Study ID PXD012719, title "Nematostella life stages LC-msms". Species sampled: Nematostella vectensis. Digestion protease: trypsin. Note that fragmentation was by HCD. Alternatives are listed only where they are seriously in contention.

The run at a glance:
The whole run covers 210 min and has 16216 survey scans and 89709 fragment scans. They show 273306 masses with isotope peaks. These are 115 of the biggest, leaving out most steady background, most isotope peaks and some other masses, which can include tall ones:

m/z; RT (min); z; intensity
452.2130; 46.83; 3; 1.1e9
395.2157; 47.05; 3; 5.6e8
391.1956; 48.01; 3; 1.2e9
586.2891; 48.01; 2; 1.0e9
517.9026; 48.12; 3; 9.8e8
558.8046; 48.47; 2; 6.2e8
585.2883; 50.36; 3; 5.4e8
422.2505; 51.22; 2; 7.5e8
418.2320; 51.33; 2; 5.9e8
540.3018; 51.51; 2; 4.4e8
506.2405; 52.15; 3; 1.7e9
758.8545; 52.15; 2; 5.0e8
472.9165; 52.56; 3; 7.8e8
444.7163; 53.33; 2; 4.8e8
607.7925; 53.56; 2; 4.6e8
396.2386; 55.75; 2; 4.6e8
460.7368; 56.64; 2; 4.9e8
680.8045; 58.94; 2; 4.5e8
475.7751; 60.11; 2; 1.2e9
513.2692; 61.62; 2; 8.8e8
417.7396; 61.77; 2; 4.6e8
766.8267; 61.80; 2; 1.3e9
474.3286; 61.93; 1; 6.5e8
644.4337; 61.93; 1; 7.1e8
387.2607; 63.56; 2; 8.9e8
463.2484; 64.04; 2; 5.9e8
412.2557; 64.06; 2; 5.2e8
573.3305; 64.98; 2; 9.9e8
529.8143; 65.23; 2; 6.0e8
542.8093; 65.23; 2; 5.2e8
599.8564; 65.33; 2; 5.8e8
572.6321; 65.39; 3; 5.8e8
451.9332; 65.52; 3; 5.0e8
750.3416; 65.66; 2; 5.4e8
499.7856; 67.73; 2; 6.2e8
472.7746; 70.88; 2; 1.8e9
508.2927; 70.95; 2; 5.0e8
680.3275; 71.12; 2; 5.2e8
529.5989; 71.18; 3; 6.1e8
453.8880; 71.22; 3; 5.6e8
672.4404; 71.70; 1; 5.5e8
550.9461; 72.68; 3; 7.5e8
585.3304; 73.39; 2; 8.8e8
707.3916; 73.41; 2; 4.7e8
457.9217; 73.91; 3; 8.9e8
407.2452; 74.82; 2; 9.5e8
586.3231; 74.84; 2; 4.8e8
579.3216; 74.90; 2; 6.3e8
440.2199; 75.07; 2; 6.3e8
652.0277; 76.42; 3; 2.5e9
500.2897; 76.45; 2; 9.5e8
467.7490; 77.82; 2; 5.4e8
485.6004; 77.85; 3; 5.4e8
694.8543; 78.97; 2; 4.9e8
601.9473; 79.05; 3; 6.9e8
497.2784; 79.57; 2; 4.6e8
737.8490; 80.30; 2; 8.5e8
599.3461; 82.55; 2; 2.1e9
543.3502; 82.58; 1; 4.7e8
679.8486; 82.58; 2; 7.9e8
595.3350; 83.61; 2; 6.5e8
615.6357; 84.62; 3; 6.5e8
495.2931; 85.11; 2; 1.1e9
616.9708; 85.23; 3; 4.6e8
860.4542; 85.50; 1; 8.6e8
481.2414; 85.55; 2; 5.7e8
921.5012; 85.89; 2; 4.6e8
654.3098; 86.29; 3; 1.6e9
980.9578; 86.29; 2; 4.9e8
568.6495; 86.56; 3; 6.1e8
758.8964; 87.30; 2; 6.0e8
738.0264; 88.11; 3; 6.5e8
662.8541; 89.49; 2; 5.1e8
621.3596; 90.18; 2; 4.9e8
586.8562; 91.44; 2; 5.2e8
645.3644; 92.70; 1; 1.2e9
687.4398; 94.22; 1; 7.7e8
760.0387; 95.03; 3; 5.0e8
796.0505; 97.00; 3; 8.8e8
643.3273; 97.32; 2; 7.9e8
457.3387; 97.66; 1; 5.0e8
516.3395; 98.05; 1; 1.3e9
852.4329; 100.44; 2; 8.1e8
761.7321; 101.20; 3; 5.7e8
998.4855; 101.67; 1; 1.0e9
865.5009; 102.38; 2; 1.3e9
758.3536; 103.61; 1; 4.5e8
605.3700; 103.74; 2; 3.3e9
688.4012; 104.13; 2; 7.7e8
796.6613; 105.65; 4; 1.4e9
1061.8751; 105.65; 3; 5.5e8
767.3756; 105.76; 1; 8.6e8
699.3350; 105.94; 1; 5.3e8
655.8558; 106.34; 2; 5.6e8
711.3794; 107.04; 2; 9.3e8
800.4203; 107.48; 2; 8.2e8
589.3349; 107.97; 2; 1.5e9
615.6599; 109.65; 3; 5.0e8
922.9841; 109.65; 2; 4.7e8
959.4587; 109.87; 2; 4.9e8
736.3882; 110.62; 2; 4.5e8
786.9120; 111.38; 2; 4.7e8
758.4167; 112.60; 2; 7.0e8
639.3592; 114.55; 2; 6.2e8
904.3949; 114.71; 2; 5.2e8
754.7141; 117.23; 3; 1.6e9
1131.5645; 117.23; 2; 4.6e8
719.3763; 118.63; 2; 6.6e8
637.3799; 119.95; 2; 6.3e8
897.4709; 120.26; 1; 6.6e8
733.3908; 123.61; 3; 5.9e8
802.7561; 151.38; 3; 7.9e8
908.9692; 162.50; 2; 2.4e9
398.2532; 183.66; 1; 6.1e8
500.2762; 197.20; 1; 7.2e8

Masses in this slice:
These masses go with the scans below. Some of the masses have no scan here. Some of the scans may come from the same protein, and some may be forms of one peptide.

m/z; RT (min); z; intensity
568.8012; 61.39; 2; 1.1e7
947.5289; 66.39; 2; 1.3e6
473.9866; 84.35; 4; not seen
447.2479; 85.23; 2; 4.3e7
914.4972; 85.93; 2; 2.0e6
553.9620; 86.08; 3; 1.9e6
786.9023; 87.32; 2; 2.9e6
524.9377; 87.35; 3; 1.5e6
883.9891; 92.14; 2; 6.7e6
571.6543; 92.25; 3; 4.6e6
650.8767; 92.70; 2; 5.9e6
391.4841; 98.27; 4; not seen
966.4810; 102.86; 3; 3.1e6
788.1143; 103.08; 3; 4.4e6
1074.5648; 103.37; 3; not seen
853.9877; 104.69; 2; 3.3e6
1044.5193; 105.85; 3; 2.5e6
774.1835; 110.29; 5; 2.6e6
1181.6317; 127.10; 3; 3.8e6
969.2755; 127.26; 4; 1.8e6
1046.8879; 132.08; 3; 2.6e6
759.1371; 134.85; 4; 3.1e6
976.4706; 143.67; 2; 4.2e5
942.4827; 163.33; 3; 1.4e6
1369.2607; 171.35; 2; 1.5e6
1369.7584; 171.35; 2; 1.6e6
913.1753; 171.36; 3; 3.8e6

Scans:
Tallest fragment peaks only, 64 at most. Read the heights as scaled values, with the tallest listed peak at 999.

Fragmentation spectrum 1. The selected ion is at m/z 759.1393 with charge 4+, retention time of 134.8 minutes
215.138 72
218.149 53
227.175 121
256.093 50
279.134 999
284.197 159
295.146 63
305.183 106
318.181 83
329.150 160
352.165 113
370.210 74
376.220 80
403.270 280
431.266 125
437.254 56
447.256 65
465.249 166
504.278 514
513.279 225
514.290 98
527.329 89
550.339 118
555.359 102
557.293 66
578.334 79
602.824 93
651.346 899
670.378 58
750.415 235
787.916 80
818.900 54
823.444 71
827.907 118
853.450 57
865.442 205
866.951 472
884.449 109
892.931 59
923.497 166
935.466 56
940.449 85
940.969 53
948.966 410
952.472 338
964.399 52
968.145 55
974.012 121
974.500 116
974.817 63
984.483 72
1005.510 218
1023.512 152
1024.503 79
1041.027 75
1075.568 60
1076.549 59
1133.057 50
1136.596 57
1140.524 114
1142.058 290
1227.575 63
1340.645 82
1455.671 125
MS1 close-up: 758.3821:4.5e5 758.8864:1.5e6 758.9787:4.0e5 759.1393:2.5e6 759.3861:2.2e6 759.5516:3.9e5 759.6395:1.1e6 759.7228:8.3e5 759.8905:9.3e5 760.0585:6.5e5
Peptide call: ISGIRPNDDGDSLDKALELASDVFGAASAK picked at isotope +1
Confidence in the match: 99%
Identified fragments:
m/z 218.149: y2
m/z 305.183: y3
m/z 376.220: y4
m/z 447.256: y5
m/z 504.278: y6
m/z 527.329: b5
m/z 651.346: y7
m/z 750.415: y8
m/z 818.900: b16-H2O^2
m/z 827.907: b16^2
m/z 853.450: b8
m/z 865.442: y9
m/z 884.449: b17^2
m/z 940.449: b18-NH3^2
m/z 948.966: b18^2
m/z 952.472: y10
m/z 1005.510: b19^2
m/z 1023.512: y11
m/z 1024.503: y21-NH3^2
m/z 1041.027: b20^2
m/z 1133.057: b22-H2O^2
m/z 1136.596: y12
m/z 1140.524: b11
m/z 1142.058: b22^2
m/z 1340.645: b13
m/z 1455.671: b14

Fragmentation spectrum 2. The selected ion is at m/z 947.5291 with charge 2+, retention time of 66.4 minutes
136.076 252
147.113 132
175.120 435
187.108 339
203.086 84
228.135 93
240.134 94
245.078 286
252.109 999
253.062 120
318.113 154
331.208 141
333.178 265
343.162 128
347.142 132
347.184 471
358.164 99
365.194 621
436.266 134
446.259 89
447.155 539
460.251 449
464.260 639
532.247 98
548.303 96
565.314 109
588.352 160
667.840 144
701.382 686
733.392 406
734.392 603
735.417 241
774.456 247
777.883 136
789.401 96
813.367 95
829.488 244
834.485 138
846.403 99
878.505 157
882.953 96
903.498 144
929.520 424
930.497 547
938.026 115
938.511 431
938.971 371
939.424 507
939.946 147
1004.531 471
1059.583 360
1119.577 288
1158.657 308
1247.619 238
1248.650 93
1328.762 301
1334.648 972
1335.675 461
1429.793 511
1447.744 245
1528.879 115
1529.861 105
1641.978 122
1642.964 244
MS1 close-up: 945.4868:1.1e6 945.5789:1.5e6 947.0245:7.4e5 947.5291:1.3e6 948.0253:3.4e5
Peptide call: HNLVTGLVTEKPSALGEK picked at isotope +1
Confidence in the match: 99%
Identified fragments:
m/z 147.113: y1
m/z 252.109: b2
m/z 333.178: y3
m/z 347.184: b3-H2O
m/z 365.194: b3
m/z 436.266: a4
m/z 446.259: y4
m/z 464.260: b4
m/z 565.314: b5
m/z 701.382: y7
m/z 735.417: b7
m/z 829.488: y8
m/z 834.485: b8
m/z 878.505: y17^2
m/z 938.026: prec-H2O^2
m/z 938.511: prec-NH3^2
m/z 1059.583: y10
m/z 1158.657: y11
m/z 1328.762: y13
m/z 1429.793: y14
m/z 1528.879: y15

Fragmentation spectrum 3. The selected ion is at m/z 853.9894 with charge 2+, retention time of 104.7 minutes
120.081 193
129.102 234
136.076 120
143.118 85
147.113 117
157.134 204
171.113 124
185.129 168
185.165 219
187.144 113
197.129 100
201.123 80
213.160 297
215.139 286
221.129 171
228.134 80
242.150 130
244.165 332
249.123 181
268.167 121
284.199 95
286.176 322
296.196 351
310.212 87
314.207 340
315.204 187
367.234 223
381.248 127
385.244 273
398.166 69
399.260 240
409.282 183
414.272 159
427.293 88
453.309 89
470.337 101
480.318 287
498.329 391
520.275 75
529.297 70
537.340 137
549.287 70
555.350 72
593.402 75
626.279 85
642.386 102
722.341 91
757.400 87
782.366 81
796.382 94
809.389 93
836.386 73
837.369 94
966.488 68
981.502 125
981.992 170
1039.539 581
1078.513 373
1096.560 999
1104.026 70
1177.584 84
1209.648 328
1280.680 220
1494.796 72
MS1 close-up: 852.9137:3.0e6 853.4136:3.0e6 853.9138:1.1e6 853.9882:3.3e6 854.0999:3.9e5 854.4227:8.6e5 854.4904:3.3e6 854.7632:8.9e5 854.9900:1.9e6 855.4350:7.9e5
Peptide call: VITLALGPNADLDVAPK
Confidence in the match: 99%
Identified fragments:
m/z 129.102: y1-H2O
m/z 143.118: internal LG-CO
m/z 147.113: y1
m/z 157.134: internal LA-CO
m/z 171.113: internal LG
m/z 185.129: internal LA
m/z 185.165: a2
m/z 187.144: internal IT-CO
m/z 197.129: internal IT-H2O
m/z 213.160: b2
m/z 215.139: internal IT
m/z 242.150: internal ALG
m/z 244.165: y2
m/z 268.167: internal LGP
m/z 286.176: internal TLA
m/z 296.196: b3-H2O
m/z 314.207: b3
m/z 315.204: y3
m/z 398.166: internal PNAD
m/z 399.260: internal ITLA
m/z 409.282: b4-H2O
m/z 414.272: y4
m/z 427.293: b4
m/z 470.337: a5
m/z 480.318: b5-H2O
m/z 498.329: b5
m/z 520.275: y10^2
m/z 529.297: y5
m/z 593.402: b6-H2O
m/z 626.279: internal PNADLD
m/z 642.386: y6
m/z 757.400: y7
m/z 1039.539: y10
m/z 1096.560: y11
m/z 1209.648: y12
m/z 1280.680: y13
m/z 1494.796: y15

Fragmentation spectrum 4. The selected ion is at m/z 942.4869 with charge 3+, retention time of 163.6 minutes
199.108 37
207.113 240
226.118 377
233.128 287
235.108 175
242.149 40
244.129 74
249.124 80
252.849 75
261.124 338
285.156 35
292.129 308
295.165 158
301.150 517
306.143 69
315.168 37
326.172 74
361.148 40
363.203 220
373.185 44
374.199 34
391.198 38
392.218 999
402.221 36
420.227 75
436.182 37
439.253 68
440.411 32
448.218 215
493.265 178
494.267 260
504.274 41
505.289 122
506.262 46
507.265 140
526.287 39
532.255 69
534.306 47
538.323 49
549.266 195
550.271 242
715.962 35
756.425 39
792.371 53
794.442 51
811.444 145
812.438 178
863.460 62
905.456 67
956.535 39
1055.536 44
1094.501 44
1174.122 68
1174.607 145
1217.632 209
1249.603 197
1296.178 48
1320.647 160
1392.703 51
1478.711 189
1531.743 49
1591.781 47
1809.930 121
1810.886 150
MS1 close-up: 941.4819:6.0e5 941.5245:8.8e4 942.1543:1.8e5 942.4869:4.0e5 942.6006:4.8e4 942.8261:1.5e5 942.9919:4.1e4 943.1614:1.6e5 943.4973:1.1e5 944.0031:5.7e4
Peptide call: YAGVSPLDLVFAISAAGVDDTLDQMKK picked at isotope +1
Confidence in the match: 90%
Identified fragments:
m/z 207.113: a2
m/z 226.118: internal GVS-H2O
m/z 235.108: b2
m/z 244.129: internal GVS
m/z 292.129: b3
m/z 315.168: internal AGVS
m/z 326.172: internal PLD
m/z 363.203: a4
m/z 373.185: b4-H2O
m/z 391.198: b4
m/z 439.253: internal PLDL
m/z 534.306: y4
m/z 538.323: internal PLDLV
m/z 863.460: y7
m/z 905.456: y17^2
m/z 1174.122: y22^2
m/z 1217.632: y23^2
m/z 1249.603: y11
m/z 1320.647: y12
m/z 1478.711: y14

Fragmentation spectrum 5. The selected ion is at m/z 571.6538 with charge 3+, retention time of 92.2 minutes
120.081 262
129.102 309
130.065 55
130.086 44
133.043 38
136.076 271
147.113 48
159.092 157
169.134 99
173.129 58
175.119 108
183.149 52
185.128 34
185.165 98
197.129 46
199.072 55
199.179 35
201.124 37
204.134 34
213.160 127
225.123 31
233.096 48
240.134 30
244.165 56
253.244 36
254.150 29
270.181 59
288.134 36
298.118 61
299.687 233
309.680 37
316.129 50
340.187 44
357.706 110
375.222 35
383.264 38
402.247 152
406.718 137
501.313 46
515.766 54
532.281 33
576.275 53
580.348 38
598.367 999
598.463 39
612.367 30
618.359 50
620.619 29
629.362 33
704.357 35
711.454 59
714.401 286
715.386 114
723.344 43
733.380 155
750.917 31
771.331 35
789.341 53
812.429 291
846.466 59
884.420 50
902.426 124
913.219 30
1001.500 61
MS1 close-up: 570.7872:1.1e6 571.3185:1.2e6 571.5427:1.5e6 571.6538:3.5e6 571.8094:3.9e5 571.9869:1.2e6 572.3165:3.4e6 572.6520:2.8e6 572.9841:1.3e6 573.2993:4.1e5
Peptide call: EMEKDGVIVIPVGLGR picked at isotope +1
Confidence in the match: 90%
Identified fragments:
m/z 175.119: y1
m/z 233.096: a2
m/z 254.150: internal PVG
m/z 270.181: internal GVI
m/z 299.687: y6^2
m/z 402.247: y4
m/z 501.313: y5
m/z 598.367: y6
m/z 711.454: y7
m/z 771.331: b7-H2O
m/z 789.341: b7
m/z 884.420: b8-H2O
m/z 902.426: b8
m/z 1001.500: b9

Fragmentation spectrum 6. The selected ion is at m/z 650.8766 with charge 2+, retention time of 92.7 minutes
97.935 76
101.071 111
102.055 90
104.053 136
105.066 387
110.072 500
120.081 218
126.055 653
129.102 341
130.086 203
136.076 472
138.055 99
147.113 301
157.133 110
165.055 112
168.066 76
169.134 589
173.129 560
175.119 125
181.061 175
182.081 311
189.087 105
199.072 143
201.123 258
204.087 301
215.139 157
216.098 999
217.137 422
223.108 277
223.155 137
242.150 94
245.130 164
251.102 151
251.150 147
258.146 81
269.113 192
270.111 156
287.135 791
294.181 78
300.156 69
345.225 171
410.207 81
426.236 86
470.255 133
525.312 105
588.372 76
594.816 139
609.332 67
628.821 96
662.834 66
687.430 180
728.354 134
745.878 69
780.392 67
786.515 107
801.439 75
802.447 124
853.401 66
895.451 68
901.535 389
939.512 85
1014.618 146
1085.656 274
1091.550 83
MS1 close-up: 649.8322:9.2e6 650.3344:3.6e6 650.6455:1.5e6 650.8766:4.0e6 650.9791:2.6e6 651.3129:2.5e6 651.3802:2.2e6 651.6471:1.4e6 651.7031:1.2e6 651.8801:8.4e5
Peptide call: SQAIDVVTQIVK
Confidence in the match: 99%
Identified fragments:
m/z 101.071: Imm-Q
m/z 129.102: y1-H2O
m/z 130.086: y1-NH3
m/z 147.113: y1
m/z 199.072: b2-NH3
m/z 216.098: b2
m/z 270.111: b3-NH3
m/z 287.135: b3
m/z 300.156: internal AID
m/z 588.372: y5
m/z 786.515: y7
m/z 901.535: y8
m/z 1014.618: y9
m/z 1085.656: y10

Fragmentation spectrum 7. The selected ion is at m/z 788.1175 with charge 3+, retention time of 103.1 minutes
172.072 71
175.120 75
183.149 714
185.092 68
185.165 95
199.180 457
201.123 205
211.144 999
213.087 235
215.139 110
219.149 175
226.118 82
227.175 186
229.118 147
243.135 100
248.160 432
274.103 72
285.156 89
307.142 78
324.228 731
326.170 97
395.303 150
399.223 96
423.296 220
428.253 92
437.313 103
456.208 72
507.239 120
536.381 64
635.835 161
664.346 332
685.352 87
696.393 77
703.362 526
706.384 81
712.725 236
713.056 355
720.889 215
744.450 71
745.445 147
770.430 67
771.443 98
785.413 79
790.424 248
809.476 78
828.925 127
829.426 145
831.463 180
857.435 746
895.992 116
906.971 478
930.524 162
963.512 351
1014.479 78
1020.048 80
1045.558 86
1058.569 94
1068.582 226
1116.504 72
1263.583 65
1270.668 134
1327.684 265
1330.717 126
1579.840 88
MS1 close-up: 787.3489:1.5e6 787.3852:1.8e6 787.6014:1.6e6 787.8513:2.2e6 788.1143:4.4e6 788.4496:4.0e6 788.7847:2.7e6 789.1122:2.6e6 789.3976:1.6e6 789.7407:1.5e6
Peptide call: IIPLLVGSEIGPQDVKPVSGDTK
Confidence in the match: 90%
Identified fragments:
m/z 183.149: internal IP-CO
m/z 199.180: a2
m/z 211.144: internal IP
m/z 215.139: internal EI-CO
m/z 226.118: internal PQ
m/z 227.175: b2
m/z 243.135: internal EI
m/z 248.160: y2
m/z 274.103: internal GSE
m/z 324.228: b3
m/z 423.296: internal PLLV
m/z 437.313: b4
m/z 456.208: internal PVSGD
m/z 507.239: y5
m/z 635.835: y12^2
m/z 664.346: y13^2
m/z 685.352: y7-H2O
m/z 703.362: y7
m/z 712.725: y21^3
m/z 713.056: y21^3 iso1
m/z 720.889: y14^2
m/z 785.413: y15^2
m/z 828.925: y16^2
m/z 829.426: y16^2 iso1
m/z 831.463: y8
m/z 857.435: y17^2
m/z 906.971: y18^2
m/z 930.524: y9
m/z 963.512: y19^2
m/z 1020.048: y20^2
m/z 1045.558: y10
m/z 1068.582: y21^2
m/z 1270.668: y12
m/z 1327.684: y13

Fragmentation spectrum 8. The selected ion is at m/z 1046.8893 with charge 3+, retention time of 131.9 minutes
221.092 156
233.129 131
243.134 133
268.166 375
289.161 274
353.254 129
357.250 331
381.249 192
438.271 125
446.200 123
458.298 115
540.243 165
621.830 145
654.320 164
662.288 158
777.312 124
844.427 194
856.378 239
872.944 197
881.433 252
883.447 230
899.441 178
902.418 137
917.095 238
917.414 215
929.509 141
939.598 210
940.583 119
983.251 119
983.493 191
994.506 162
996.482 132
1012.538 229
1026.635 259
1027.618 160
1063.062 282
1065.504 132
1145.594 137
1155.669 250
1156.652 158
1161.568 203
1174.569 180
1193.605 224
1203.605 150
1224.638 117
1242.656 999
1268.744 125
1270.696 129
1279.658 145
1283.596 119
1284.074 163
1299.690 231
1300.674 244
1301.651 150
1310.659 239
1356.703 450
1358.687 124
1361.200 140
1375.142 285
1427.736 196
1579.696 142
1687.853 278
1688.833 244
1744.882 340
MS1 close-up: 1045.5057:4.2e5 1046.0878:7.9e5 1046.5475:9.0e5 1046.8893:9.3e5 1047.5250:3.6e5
Peptide call: SLDANGIEVIPVAIGPYANPSELEQTTPLK picked at isotope +2
Confidence in the match: 90%
Identified fragments:
m/z 268.166: internal PVA
m/z 357.250: y3
m/z 381.249: internal IPVA
m/z 438.271: internal PVAIG
m/z 446.200: internal PYAN
m/z 458.298: y4
m/z 540.243: b6-H2O
m/z 621.830: y11^2
m/z 844.427: y15^2
m/z 872.944: y16^2
m/z 881.433: b9-H2O
m/z 899.441: b9
m/z 994.506: b10-H2O
m/z 1012.538: b10
m/z 1063.062: y20^2
m/z 1145.594: y10
m/z 1224.638: y11-H2O
m/z 1242.656: y11
m/z 1356.703: y12
m/z 1427.736: y13
m/z 1687.853: y15
m/z 1744.882: y16

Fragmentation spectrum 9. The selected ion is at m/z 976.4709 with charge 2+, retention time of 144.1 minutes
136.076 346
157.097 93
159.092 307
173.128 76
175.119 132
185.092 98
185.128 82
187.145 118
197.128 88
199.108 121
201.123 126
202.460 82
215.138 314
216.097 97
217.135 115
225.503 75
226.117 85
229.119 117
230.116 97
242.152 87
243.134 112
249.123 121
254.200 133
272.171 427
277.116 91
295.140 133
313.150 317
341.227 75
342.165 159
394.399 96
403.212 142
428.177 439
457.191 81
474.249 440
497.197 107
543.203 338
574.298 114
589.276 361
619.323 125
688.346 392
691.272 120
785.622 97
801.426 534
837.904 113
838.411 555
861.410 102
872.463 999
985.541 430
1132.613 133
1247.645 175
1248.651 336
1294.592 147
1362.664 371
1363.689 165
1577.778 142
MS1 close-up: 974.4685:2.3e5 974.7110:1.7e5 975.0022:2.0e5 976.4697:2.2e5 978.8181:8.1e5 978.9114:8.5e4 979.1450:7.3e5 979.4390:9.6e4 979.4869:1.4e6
Peptide call: EFPSQDDFLALVDAMPR picked at isotope +1
Confidence in the match: 99%
Identified fragments:
m/z 157.097: internal PS-CO
m/z 175.119: y1
m/z 185.092: internal PS
m/z 185.128: internal LA
m/z 216.097: internal SQ
m/z 249.123: a2
m/z 272.171: y2
m/z 277.116: b2
m/z 295.140: internal PSQ-H2O
m/z 313.150: internal PSQ
m/z 403.212: y3
m/z 428.177: internal PSQD
m/z 474.249: y4
m/z 543.203: internal PSQDD
m/z 589.276: y5
m/z 688.346: y6
m/z 801.426: y7
m/z 837.904: y15^2
m/z 838.411: y15^2 iso1
m/z 872.463: y8
m/z 985.541: y9
m/z 1132.613: y10
m/z 1247.645: y11
m/z 1248.651: y11 iso1
m/z 1362.664: b12

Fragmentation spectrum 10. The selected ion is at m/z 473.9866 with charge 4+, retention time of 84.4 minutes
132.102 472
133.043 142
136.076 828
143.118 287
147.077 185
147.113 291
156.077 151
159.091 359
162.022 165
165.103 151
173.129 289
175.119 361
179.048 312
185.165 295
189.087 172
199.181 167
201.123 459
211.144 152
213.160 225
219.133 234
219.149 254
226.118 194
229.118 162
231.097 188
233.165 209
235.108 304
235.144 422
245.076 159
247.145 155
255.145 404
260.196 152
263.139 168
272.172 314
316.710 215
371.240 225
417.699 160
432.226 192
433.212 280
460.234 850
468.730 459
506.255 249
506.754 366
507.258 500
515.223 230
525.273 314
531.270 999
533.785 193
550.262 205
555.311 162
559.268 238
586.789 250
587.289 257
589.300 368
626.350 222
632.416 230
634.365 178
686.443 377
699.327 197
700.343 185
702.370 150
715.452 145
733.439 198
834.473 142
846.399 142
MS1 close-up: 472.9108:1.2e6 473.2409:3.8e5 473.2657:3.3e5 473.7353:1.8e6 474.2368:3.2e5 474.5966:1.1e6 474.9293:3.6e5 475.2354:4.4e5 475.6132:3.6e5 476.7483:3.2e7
Peptide call: KMPDRDSLSSMIAGMPR picked at isotope +1
Confidence in the match: 85%
Identified fragments:
m/z 175.119: y1
m/z 255.145: y2-NH3
m/z 272.172: y2
m/z 460.234: y4
m/z 531.270: y5
m/z 550.262: b10-H2O^2
m/z 559.268: b10^2

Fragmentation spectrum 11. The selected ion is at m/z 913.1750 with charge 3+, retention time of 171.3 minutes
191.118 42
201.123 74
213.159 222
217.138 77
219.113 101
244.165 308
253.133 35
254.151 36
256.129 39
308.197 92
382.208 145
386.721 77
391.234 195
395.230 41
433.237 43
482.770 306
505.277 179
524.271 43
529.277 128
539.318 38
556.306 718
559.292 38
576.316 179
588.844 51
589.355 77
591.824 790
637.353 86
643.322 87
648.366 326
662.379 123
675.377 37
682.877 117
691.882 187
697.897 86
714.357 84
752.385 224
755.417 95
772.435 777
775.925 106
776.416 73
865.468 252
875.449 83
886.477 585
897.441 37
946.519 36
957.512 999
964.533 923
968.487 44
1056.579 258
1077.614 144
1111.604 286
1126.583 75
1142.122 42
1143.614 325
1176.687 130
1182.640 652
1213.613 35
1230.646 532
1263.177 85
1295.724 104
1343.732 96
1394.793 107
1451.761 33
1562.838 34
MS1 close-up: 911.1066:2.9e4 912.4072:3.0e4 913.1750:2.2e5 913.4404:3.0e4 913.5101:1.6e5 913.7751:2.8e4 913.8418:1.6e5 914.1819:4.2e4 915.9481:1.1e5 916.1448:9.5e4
Peptide call: VLPPISELDLVFAISSVANPVANFPK
Confidence in the match: 99%
Identified fragments:
m/z 191.118: internal FA-CO
m/z 201.123: internal IS
m/z 213.159: b2
m/z 219.113: internal FA
m/z 244.165: y2
m/z 308.197: internal LPP
m/z 382.208: internal VANP
m/z 386.721: y7^2
m/z 391.234: y3
m/z 395.230: internal PPIS
m/z 505.277: y4
m/z 524.271: internal PPISE
m/z 529.277: internal PVANF
m/z 559.292: y5-NH3
m/z 576.316: y5
m/z 637.353: internal PPISEL
m/z 675.377: y6
m/z 772.435: y7
m/z 886.477: y8
m/z 946.519: b9-H2O
m/z 957.512: y9
m/z 964.533: b9
m/z 1056.579: y10
m/z 1077.614: b10
m/z 1126.583: y11-NH3
m/z 1143.614: y11
m/z 1176.687: b11
m/z 1213.613: y12-NH3
m/z 1230.646: y12
m/z 1263.177: y24^2
m/z 1343.732: y13
m/z 1394.793: b13

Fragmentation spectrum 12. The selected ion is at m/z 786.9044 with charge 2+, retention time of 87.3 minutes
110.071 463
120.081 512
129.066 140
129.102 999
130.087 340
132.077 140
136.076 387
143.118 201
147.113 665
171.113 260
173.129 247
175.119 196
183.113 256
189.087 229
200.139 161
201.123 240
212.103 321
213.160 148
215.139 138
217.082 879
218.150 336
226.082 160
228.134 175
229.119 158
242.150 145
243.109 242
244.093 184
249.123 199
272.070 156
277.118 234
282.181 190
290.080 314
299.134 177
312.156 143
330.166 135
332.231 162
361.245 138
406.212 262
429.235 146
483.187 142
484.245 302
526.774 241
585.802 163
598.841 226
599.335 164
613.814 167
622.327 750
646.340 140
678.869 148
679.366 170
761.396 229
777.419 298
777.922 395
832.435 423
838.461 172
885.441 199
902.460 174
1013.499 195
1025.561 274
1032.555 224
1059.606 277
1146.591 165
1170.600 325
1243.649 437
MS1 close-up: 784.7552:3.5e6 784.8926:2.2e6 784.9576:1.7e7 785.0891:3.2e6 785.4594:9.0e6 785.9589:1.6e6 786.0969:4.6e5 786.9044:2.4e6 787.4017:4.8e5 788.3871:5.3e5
Peptide call: SELPNSLANQIMQK
Confidence in the match: 99%
Identified fragments:
m/z 129.102: y1-H2O
m/z 130.087: y1-NH3
m/z 147.113: y1
m/z 189.087: a2
m/z 217.082: b2
m/z 299.134: internal PNS
m/z 312.156: b3-H2O
m/z 330.166: b3
m/z 406.212: y3
m/z 613.814: y11-NH3^2
m/z 622.327: y11^2
m/z 678.869: y12^2
m/z 679.366: y12^2 iso1
m/z 761.396: y6
m/z 832.435: y7
m/z 1032.555: y9
m/z 1146.591: y10
m/z 1243.649: y11

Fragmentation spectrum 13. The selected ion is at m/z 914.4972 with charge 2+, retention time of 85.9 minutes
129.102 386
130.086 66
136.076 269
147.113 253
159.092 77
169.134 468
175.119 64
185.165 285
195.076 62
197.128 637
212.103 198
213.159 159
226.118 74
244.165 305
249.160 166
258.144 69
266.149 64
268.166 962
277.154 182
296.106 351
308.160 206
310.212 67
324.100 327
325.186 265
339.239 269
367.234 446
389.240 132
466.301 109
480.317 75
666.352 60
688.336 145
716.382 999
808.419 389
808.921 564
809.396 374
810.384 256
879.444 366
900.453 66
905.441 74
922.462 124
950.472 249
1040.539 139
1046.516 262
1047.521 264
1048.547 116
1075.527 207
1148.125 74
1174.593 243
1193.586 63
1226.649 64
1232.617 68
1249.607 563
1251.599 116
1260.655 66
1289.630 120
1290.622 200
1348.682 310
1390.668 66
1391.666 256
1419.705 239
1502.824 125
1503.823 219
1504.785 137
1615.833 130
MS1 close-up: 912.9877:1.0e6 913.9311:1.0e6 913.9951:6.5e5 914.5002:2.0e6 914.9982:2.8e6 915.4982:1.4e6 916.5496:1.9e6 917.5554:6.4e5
Peptide call: VIPVAVGNQAYPTELEK
Confidence in the match: 99%
Identified fragments:
m/z 129.102: y1-H2O
m/z 130.086: y1-NH3
m/z 136.076: Imm-Y
m/z 147.113: y1
m/z 185.165: a2
m/z 213.159: b2
m/z 258.144: y2-H2O
m/z 268.166: internal PVA
m/z 310.212: b3
m/z 367.234: internal PVAV
m/z 389.240: y3
m/z 480.317: b5
m/z 716.382: y6
m/z 808.419: y15^2
m/z 808.921: y15^2 iso1
m/z 879.444: y7
m/z 1249.607: y11
m/z 1348.682: y12
m/z 1419.705: y13
m/z 1615.833: y15

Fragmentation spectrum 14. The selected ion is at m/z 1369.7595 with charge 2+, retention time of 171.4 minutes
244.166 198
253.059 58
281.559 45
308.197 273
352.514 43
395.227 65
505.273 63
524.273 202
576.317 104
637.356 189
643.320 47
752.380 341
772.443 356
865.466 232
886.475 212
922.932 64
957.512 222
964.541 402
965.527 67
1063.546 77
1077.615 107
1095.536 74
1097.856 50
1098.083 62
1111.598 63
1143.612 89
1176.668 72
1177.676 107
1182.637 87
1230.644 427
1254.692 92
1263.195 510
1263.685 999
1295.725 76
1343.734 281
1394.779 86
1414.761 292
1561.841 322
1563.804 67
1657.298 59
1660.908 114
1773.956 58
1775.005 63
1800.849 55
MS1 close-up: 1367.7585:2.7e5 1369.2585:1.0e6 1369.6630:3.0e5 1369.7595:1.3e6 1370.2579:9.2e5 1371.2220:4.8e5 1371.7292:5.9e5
Peptide call: VLPPISELDLVFAISSVANPVANFPK picked at isotope +1
Confidence in the match: 99%
Identified fragments:
m/z 244.166: y2
m/z 308.197: internal LPP
m/z 395.227: internal PPIS
m/z 505.273: y4
m/z 524.273: internal PPISE
m/z 576.317: y5
m/z 637.356: internal PPISEL
m/z 772.443: y7
m/z 886.475: y8
m/z 957.512: y9
m/z 964.541: b9
m/z 1077.615: b10
m/z 1143.612: y11
m/z 1176.668: b11
m/z 1177.676: b11 iso1
m/z 1230.644: y12
m/z 1254.692: y24-NH3^2
m/z 1263.195: y24^2
m/z 1343.734: y13
m/z 1394.779: b13
m/z 1414.761: y14
m/z 1561.841: y15
m/z 1660.908: y16
m/z 1773.956: y17

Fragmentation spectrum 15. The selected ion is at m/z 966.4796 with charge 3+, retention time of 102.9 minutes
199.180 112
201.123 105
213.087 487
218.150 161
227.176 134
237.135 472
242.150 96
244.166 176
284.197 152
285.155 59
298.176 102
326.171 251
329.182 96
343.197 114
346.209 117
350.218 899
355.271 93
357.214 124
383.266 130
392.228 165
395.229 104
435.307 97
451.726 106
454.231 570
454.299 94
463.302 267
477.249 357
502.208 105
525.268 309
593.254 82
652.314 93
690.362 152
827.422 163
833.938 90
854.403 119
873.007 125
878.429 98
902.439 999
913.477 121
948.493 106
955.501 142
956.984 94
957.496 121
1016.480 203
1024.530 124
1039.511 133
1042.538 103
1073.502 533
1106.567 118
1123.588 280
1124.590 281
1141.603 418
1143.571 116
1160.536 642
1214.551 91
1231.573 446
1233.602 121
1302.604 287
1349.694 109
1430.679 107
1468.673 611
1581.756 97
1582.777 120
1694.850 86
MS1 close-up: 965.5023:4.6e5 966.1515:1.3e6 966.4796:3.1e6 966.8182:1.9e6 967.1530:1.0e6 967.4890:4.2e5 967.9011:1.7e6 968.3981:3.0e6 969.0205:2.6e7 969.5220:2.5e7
Peptide call: IIGVAMGNQASVPDLQAASGNPDNVMQAK picked at isotope +1
Confidence in the match: 98%
Identified fragments:
m/z 199.180: a2
m/z 201.123: y2-NH3
m/z 213.087: internal PD
m/z 218.150: y2
m/z 227.176: b2
m/z 242.150: internal LQ
m/z 284.197: b3
m/z 326.171: internal PDL
m/z 329.182: y3-NH3
m/z 346.209: y3
m/z 355.271: a4
m/z 383.266: b4
m/z 451.726: y8^2
m/z 454.231: internal PDLQ
m/z 454.299: b5
m/z 477.249: y4
m/z 525.268: internal PDLQA
m/z 690.362: y6
m/z 878.429: y17^2
m/z 902.439: y8
m/z 955.501: b10
m/z 1016.480: y9
m/z 1024.530: b11-H2O
m/z 1042.538: b11
m/z 1073.502: y10
m/z 1123.588: b12-H2O
m/z 1124.590: b12-NH3
m/z 1141.603: b12
m/z 1160.536: y11
m/z 1214.551: y12-NH3
m/z 1231.573: y12
m/z 1302.604: y13
m/z 1430.679: y14

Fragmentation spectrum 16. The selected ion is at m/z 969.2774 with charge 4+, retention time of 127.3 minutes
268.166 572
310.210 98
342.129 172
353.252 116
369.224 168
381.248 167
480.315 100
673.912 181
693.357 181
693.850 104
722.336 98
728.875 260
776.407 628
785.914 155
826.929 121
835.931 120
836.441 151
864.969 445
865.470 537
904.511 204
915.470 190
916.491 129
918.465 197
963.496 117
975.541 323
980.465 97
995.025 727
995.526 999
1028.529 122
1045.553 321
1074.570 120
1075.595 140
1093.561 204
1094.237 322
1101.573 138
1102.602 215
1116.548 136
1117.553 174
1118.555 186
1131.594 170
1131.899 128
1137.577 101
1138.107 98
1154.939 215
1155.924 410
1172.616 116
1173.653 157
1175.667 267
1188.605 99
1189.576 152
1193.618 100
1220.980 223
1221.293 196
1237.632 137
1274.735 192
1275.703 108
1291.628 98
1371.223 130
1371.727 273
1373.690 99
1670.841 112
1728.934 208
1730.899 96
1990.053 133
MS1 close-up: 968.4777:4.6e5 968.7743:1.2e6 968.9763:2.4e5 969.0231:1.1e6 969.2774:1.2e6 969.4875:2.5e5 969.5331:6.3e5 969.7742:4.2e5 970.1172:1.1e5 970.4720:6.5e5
Peptide call: VIPVAIGDEVHPGELAALTPYPEDIVTVAKPFYPPR picked at isotope +3
Confidence in the match: 90%
Identified fragments:
m/z 268.166: internal PVA
m/z 310.210: b3
m/z 342.129: internal PED
m/z 369.224: y3
m/z 381.248: internal IPVA
m/z 480.315: b5
m/z 776.407: y6
m/z 864.969: y15^2
m/z 865.470: y15^2 iso1
m/z 904.511: y7
m/z 975.541: y8
m/z 995.025: y17^2
m/z 995.526: y17^2 iso1
m/z 1045.553: y18^2
m/z 1074.570: y29^3
m/z 1093.561: y30^3
m/z 1154.939: y32^3
m/z 1175.667: y10
m/z 1274.735: y11
m/z 1371.223: y25^2
m/z 1371.727: y25^2 iso1
m/z 1728.934: y15

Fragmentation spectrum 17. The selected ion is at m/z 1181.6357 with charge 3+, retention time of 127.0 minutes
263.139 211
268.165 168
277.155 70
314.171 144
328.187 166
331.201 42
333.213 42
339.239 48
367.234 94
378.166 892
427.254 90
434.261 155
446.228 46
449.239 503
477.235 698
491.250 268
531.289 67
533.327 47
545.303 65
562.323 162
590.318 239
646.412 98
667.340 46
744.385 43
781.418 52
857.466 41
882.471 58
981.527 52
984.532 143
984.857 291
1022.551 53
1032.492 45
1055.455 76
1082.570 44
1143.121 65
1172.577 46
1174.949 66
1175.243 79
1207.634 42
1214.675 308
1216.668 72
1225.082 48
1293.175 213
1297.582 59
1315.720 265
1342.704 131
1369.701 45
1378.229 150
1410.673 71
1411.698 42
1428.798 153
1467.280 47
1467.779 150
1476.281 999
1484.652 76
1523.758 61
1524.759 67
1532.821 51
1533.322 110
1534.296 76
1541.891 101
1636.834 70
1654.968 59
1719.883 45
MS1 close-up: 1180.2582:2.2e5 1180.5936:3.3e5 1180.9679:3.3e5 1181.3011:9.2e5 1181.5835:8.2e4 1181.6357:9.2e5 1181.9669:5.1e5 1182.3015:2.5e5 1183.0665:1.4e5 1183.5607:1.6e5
Peptide call: YVDVIPVAVGNEGSEDELLLLTPNKNDLVTVSK picked at isotope +2
Confidence in the match: 99%
Identified fragments:
m/z 263.139: b2
m/z 268.165: internal PVA
m/z 314.171: internal VDV
m/z 328.187: internal DVI
m/z 333.213: y3
m/z 367.234: internal PVAV
m/z 378.166: b3
m/z 427.254: internal VDVI
m/z 434.261: y4
m/z 449.239: a4
m/z 477.235: b4
m/z 533.327: y5
m/z 562.323: a5
m/z 590.318: b5
m/z 646.412: y6
m/z 1143.121: y21^2
m/z 1174.949: prec-H2O^3
m/z 1207.634: y22^2
m/z 1214.675: y11
m/z 1293.175: y24^2
m/z 1315.720: y12
m/z 1342.704: y25^2
m/z 1369.701: y26-NH3^2
m/z 1378.229: y26^2
m/z 1428.798: y13
m/z 1467.280: y28-H2O^2
m/z 1467.779: y28-NH3^2
m/z 1476.281: y28^2
m/z 1532.821: y29^2
m/z 1533.322: y29^2 iso1
m/z 1541.891: y14
m/z 1654.968: y15

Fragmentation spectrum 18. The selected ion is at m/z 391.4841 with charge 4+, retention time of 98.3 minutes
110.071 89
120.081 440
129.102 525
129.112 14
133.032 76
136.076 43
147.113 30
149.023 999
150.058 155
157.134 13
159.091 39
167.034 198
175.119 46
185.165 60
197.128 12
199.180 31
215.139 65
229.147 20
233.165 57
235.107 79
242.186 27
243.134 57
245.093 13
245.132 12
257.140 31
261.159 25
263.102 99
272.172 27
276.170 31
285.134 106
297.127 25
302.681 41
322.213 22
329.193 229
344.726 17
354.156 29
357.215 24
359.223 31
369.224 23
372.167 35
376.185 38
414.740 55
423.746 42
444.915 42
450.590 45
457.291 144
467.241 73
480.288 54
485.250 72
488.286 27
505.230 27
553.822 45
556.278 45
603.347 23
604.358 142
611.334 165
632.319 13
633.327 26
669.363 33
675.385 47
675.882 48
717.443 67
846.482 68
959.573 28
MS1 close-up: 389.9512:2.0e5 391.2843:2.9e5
Peptide call: VLKDFLEIFKGPR picked at isotope +1
Confidence in the match: 99%
Identified fragments:
m/z 120.081: Imm-F
m/z 129.112: Imm-R
m/z 175.119: y1
m/z 185.165: a2
m/z 229.147: y4^2
m/z 272.172: y2
m/z 302.681: y5^2
m/z 329.193: y3
m/z 357.215: internal LKD
m/z 359.223: y6^2
m/z 376.185: internal DFL
m/z 414.740: y7-H2O^2
m/z 423.746: y7^2
m/z 450.590: y11^3
m/z 457.291: y4
m/z 480.288: y8^2
m/z 488.286: y12^3
m/z 505.230: internal DFLE
m/z 553.822: y9^2
m/z 603.347: b5
m/z 604.358: y5
m/z 611.334: y10^2
m/z 675.385: y11^2
m/z 675.882: y11^2 iso1
m/z 717.443: y6
m/z 846.482: y7
m/z 959.573: y8

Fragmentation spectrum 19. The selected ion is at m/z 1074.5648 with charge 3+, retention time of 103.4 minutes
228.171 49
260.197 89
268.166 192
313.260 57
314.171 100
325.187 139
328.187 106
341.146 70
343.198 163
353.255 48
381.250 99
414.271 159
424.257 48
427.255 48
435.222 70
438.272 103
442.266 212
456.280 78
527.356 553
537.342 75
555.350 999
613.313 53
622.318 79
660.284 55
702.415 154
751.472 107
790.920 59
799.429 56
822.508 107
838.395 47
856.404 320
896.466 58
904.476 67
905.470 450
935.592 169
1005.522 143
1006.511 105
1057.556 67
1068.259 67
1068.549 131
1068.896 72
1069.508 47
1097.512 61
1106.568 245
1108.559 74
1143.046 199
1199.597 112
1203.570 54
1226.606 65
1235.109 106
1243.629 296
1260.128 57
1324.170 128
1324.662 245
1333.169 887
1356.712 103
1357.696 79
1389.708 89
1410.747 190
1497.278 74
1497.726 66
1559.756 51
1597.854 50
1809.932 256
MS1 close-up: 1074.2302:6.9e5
Peptide call: KVDVIPVAIGSESDPDQLLHTTSDNTNLIK picked at isotope +2
Confidence in the match: 99%
Identified fragments:
m/z 228.171: b2
m/z 260.197: y2
m/z 268.166: internal PVA
m/z 314.171: internal VDV
m/z 325.187: b3-H2O
m/z 328.187: internal DVI
m/z 341.146: internal PDQ
m/z 343.198: b3
m/z 381.250: internal IPVA
m/z 414.271: a4
m/z 424.257: b4-H2O
m/z 427.255: internal VDVI
m/z 438.272: internal PVAIG
m/z 442.266: b4
m/z 527.356: a5
m/z 537.342: b5-H2O
m/z 555.350: b5
m/z 613.313: y11-H2O^2
m/z 622.318: y11^2
m/z 702.415: y6
m/z 751.472: b7
m/z 790.920: y14-NH3^2
m/z 799.429: y14^2
m/z 822.508: b8
m/z 896.466: y16-H2O^2
m/z 904.476: y8
m/z 905.470: y16^2
m/z 935.592: b9
m/z 1005.522: y9
m/z 1057.556: b20^2
m/z 1106.568: y10
m/z 1143.046: y21^2
m/z 1199.597: y22^2
m/z 1226.606: y11-NH3
m/z 1235.109: y23^2
m/z 1243.629: y11
m/z 1324.170: y25-H2O^2
m/z 1324.662: y25-NH3^2
m/z 1333.169: y25^2
m/z 1356.712: y12
m/z 1389.708: y26^2
m/z 1410.747: b14
m/z 1597.854: y14
m/z 1809.932: y16

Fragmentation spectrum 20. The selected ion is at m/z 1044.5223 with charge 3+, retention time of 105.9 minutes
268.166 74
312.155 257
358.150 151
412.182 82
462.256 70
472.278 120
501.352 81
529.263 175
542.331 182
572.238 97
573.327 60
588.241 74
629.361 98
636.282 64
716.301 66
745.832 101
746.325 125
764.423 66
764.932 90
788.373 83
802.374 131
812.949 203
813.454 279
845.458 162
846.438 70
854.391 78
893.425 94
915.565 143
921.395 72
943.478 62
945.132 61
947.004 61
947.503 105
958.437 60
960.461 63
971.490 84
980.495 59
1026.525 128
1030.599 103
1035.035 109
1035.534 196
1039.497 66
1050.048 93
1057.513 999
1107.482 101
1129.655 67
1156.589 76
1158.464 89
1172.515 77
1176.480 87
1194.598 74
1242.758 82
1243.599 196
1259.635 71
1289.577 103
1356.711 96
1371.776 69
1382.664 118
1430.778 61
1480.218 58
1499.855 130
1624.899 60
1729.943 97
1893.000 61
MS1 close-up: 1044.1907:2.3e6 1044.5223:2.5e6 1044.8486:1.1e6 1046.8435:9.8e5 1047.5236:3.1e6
Peptide call: VAPVDMESTTPFRDNIISVPDSESPAGLGK picked at isotope +2
Confidence in the match: 90%
Identified fragments:
m/z 268.166: b3
m/z 312.155: internal PVD
m/z 529.263: y11^2
m/z 542.331: y6
m/z 572.238: internal PVDME
m/z 629.361: y7
m/z 960.461: y10
m/z 1039.497: y11-H2O
m/z 1050.048: y20^2
m/z 1057.513: y11
m/z 1156.589: y12
m/z 1194.598: y23^2
m/z 1243.599: y13
m/z 1356.711: y14
m/z 1480.218: y28^2

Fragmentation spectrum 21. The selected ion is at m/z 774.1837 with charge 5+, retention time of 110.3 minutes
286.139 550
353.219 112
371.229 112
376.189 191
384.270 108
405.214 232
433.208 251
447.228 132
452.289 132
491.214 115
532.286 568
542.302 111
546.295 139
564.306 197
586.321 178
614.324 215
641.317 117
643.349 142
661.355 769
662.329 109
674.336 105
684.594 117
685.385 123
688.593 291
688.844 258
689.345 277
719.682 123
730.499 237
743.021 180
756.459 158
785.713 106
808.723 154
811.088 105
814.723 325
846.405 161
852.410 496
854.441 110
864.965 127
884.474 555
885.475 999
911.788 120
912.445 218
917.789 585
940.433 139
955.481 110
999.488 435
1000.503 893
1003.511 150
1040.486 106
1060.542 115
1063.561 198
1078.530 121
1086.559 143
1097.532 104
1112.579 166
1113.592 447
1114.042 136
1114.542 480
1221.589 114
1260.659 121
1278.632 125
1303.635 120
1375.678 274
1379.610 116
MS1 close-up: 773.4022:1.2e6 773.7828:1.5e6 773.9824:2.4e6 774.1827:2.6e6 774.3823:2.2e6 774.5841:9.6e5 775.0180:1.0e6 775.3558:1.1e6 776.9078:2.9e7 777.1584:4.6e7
Peptide call: LVASVSQEDGQPVLSQAMDEADRIFDGPTARPEAHK picked at isotope +2
Confidence in the match: 90%
Identified fragments:
m/z 353.219: b4-H2O
m/z 371.229: b4
m/z 376.189: internal IFD
m/z 433.208: internal IFDG
m/z 452.289: b5-H2O
m/z 532.286: y10^2
m/z 685.385: b7
m/z 743.021: y20^3
m/z 785.713: y21^3
m/z 814.723: y22^3
m/z 852.410: y23^3
m/z 912.445: b9-NH3
m/z 917.789: y25^3
m/z 955.481: y17^2
m/z 1063.561: y10
m/z 1078.530: y19^2
m/z 1097.532: b11-NH3
m/z 1114.042: y20^2
m/z 1114.542: b11
m/z 1221.589: y22^2

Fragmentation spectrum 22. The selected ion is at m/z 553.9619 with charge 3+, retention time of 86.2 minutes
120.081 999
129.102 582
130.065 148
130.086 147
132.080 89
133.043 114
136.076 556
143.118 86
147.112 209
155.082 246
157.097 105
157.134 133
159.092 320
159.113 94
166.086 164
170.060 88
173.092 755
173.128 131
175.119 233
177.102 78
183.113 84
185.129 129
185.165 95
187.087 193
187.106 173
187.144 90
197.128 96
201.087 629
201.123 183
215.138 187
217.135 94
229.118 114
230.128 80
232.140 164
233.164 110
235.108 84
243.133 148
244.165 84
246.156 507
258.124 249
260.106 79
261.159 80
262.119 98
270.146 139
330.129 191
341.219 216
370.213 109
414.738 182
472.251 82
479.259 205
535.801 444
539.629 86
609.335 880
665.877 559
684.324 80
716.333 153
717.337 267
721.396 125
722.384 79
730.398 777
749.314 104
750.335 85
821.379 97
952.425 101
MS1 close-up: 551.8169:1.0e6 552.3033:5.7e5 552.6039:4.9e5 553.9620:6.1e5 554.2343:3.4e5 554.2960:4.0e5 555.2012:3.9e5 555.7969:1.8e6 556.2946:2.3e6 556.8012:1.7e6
Peptide call: AEELFLESIRPEAR
Confidence in the match: 99%
Identified fragments:
m/z 120.081: Imm-F
m/z 173.092: a2
m/z 173.128: internal SI-CO
m/z 175.119: y1
m/z 183.113: internal SI-H2O
m/z 201.087: b2
m/z 201.123: internal SI
m/z 215.138: internal EL-CO
m/z 233.164: internal LF-CO
m/z 243.133: internal EL
m/z 246.156: y2
m/z 261.159: internal LF
m/z 330.129: b3
m/z 414.738: y7^2
m/z 472.251: y4
m/z 479.259: y8^2
m/z 535.801: y9^2
m/z 609.335: y10^2
m/z 665.877: y11^2
m/z 721.396: y12-H2O^2
m/z 730.398: y12^2

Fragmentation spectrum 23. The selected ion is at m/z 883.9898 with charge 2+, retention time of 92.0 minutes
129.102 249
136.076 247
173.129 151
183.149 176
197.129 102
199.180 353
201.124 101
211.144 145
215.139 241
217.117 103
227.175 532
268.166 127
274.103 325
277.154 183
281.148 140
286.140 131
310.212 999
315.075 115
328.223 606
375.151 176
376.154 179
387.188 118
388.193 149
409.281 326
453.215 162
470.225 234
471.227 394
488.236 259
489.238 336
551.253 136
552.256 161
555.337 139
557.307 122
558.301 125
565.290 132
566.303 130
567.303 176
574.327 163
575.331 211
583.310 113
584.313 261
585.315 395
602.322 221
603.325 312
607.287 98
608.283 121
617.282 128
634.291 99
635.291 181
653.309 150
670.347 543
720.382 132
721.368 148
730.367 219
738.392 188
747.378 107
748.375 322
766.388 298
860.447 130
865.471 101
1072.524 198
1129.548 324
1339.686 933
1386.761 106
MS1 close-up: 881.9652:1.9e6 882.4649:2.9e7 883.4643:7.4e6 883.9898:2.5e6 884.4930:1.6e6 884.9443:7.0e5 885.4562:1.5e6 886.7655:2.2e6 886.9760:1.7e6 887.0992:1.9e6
Peptide call: IITVPLGPDANTNELAK picked at isotope +1
Confidence in the match: 99%
Identified fragments:
m/z 129.102: y1-H2O
m/z 199.180: a2
m/z 201.124: y2-NH3
m/z 227.175: b2
m/z 268.166: internal PLG
m/z 310.212: b3-H2O
m/z 328.223: b3
m/z 409.281: b4-H2O
m/z 488.236: y9^2
m/z 670.347: y13^2
m/z 860.447: y8
m/z 1072.524: y10
m/z 1129.548: y11
m/z 1339.686: y13

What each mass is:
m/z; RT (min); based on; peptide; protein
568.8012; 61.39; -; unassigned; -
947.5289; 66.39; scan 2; HNLVTGLVTEKPSALGEK picked at isotope +1; VWFA domain-containing protein (A7S7E3)
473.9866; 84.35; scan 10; KMPDRDSLSSMIAGMPR picked at isotope +1; VWFA domain-containing protein (A7S7E3)
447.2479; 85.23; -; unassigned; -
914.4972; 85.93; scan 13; VIPVAVGNQAYPTELEK; VWFA domain-containing protein (A7S7E3)
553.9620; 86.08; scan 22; AEELFLESIRPEAR; VWFA domain-containing protein (A7S7E3)
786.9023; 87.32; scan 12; SELPNSLANQIMQK; VWFA domain-containing protein (A7S7E3)
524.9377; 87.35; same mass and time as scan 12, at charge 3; SELPNSLANQIMQK; VWFA domain-containing protein (A7S7E3)
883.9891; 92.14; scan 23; IITVPLGPDANTNELAK picked at isotope +1; VWFA domain-containing protein (A7S7E3)
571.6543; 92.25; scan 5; EMEKDGVIVIPVGLGR picked at isotope +1; VWFA domain-containing protein (A7S7E3)
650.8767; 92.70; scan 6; SQAIDVVTQIVK; VWFA domain-containing protein (A7S7E3)
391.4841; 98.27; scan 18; VLKDFLEIFKGPR picked at isotope +1; VWFA domain-containing protein (A7S7E3)
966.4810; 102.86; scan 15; IIGVAMGNQASVPDLQAASGNPDNVMQAK picked at isotope +1; VWFA domain-containing protein (A7S7E3)
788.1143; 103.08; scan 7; IIPLLVGSEIGPQDVKPVSGDTK; VWFA domain-containing protein (A7S7E3)
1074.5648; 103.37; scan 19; KVDVIPVAIGSESDPDQLLHTTSDNTNLIK picked at isotope +2; VWFA domain-containing protein (A7S7E3)
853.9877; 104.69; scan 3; VITLALGPNADLDVAPK; VWFA domain-containing protein (A7S7E3)
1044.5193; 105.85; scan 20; VAPVDMESTTPFRDNIISVPDSESPAGLGK picked at isotope +2; VWFA domain-containing protein (A7S7E3)
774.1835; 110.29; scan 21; LVASVSQEDGQPVLSQAMDEADRIFDGPTARPEAHK picked at isotope +2; VWFA domain-containing protein (A7S7E3)
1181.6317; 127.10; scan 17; YVDVIPVAVGNEGSEDELLLLTPNKNDLVTVSK picked at isotope +2; VWFA domain-containing protein (A7S7E3)
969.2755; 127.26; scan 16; VIPVAIGDEVHPGELAALTPYPEDIVTVAKPFYPPR picked at isotope +3; VWFA domain-containing protein (A7S7E3)
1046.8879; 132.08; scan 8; SLDANGIEVIPVAIGPYANPSELEQTTPLK picked at isotope +2; VWFA domain-containing protein (A7S7E3)
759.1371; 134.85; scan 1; ISGIRPNDDGDSLDKALELASDVFGAASAK picked at isotope +1; VWFA domain-containing protein (A7S7E3)
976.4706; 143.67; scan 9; EFPSQDDFLALVDAMPR picked at isotope +1; VWFA domain-containing protein (A7S7E3)
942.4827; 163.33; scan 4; YAGVSPLDLVFAISAAGVDDTLDQMKK picked at isotope +1; VWFA domain-containing protein (A7S7E3)
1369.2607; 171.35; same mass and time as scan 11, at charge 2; VLPPISELDLVFAISSVANPVANFPK; VWFA domain-containing protein (A7S7E3)
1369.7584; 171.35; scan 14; VLPPISELDLVFAISSVANPVANFPK picked at isotope +1; VWFA domain-containing protein (A7S7E3)
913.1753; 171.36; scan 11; VLPPISELDLVFAISSVANPVANFPK; VWFA domain-containing protein (A7S7E3)

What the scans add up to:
- Scans 1, 2, 3, 4, 5, 6, 7, 8, 9, 10, 11, 12, 13, 14, 15, 16, 17, 18, 19, 20, 21, 22 and 23: 22 peptides of VWFA domain-containing protein (NEMVEDRAFT_v1g207953, A7S7E3). These scans cover residues 434-466, 547-563, 620-649, 653-666, 1381-1409, 1944-1973, 2208-2234, 2280-2315, 2346-2381, 2532-2548, 2704-2733, 3083-3099, 3403-3415, 4121-4137, 4374-4389, 4751-4773, 5128-5144, 5358-5383, 5430-5459, 5695-5712, 6113-6124 and 6362-6375 of its 8745 residues.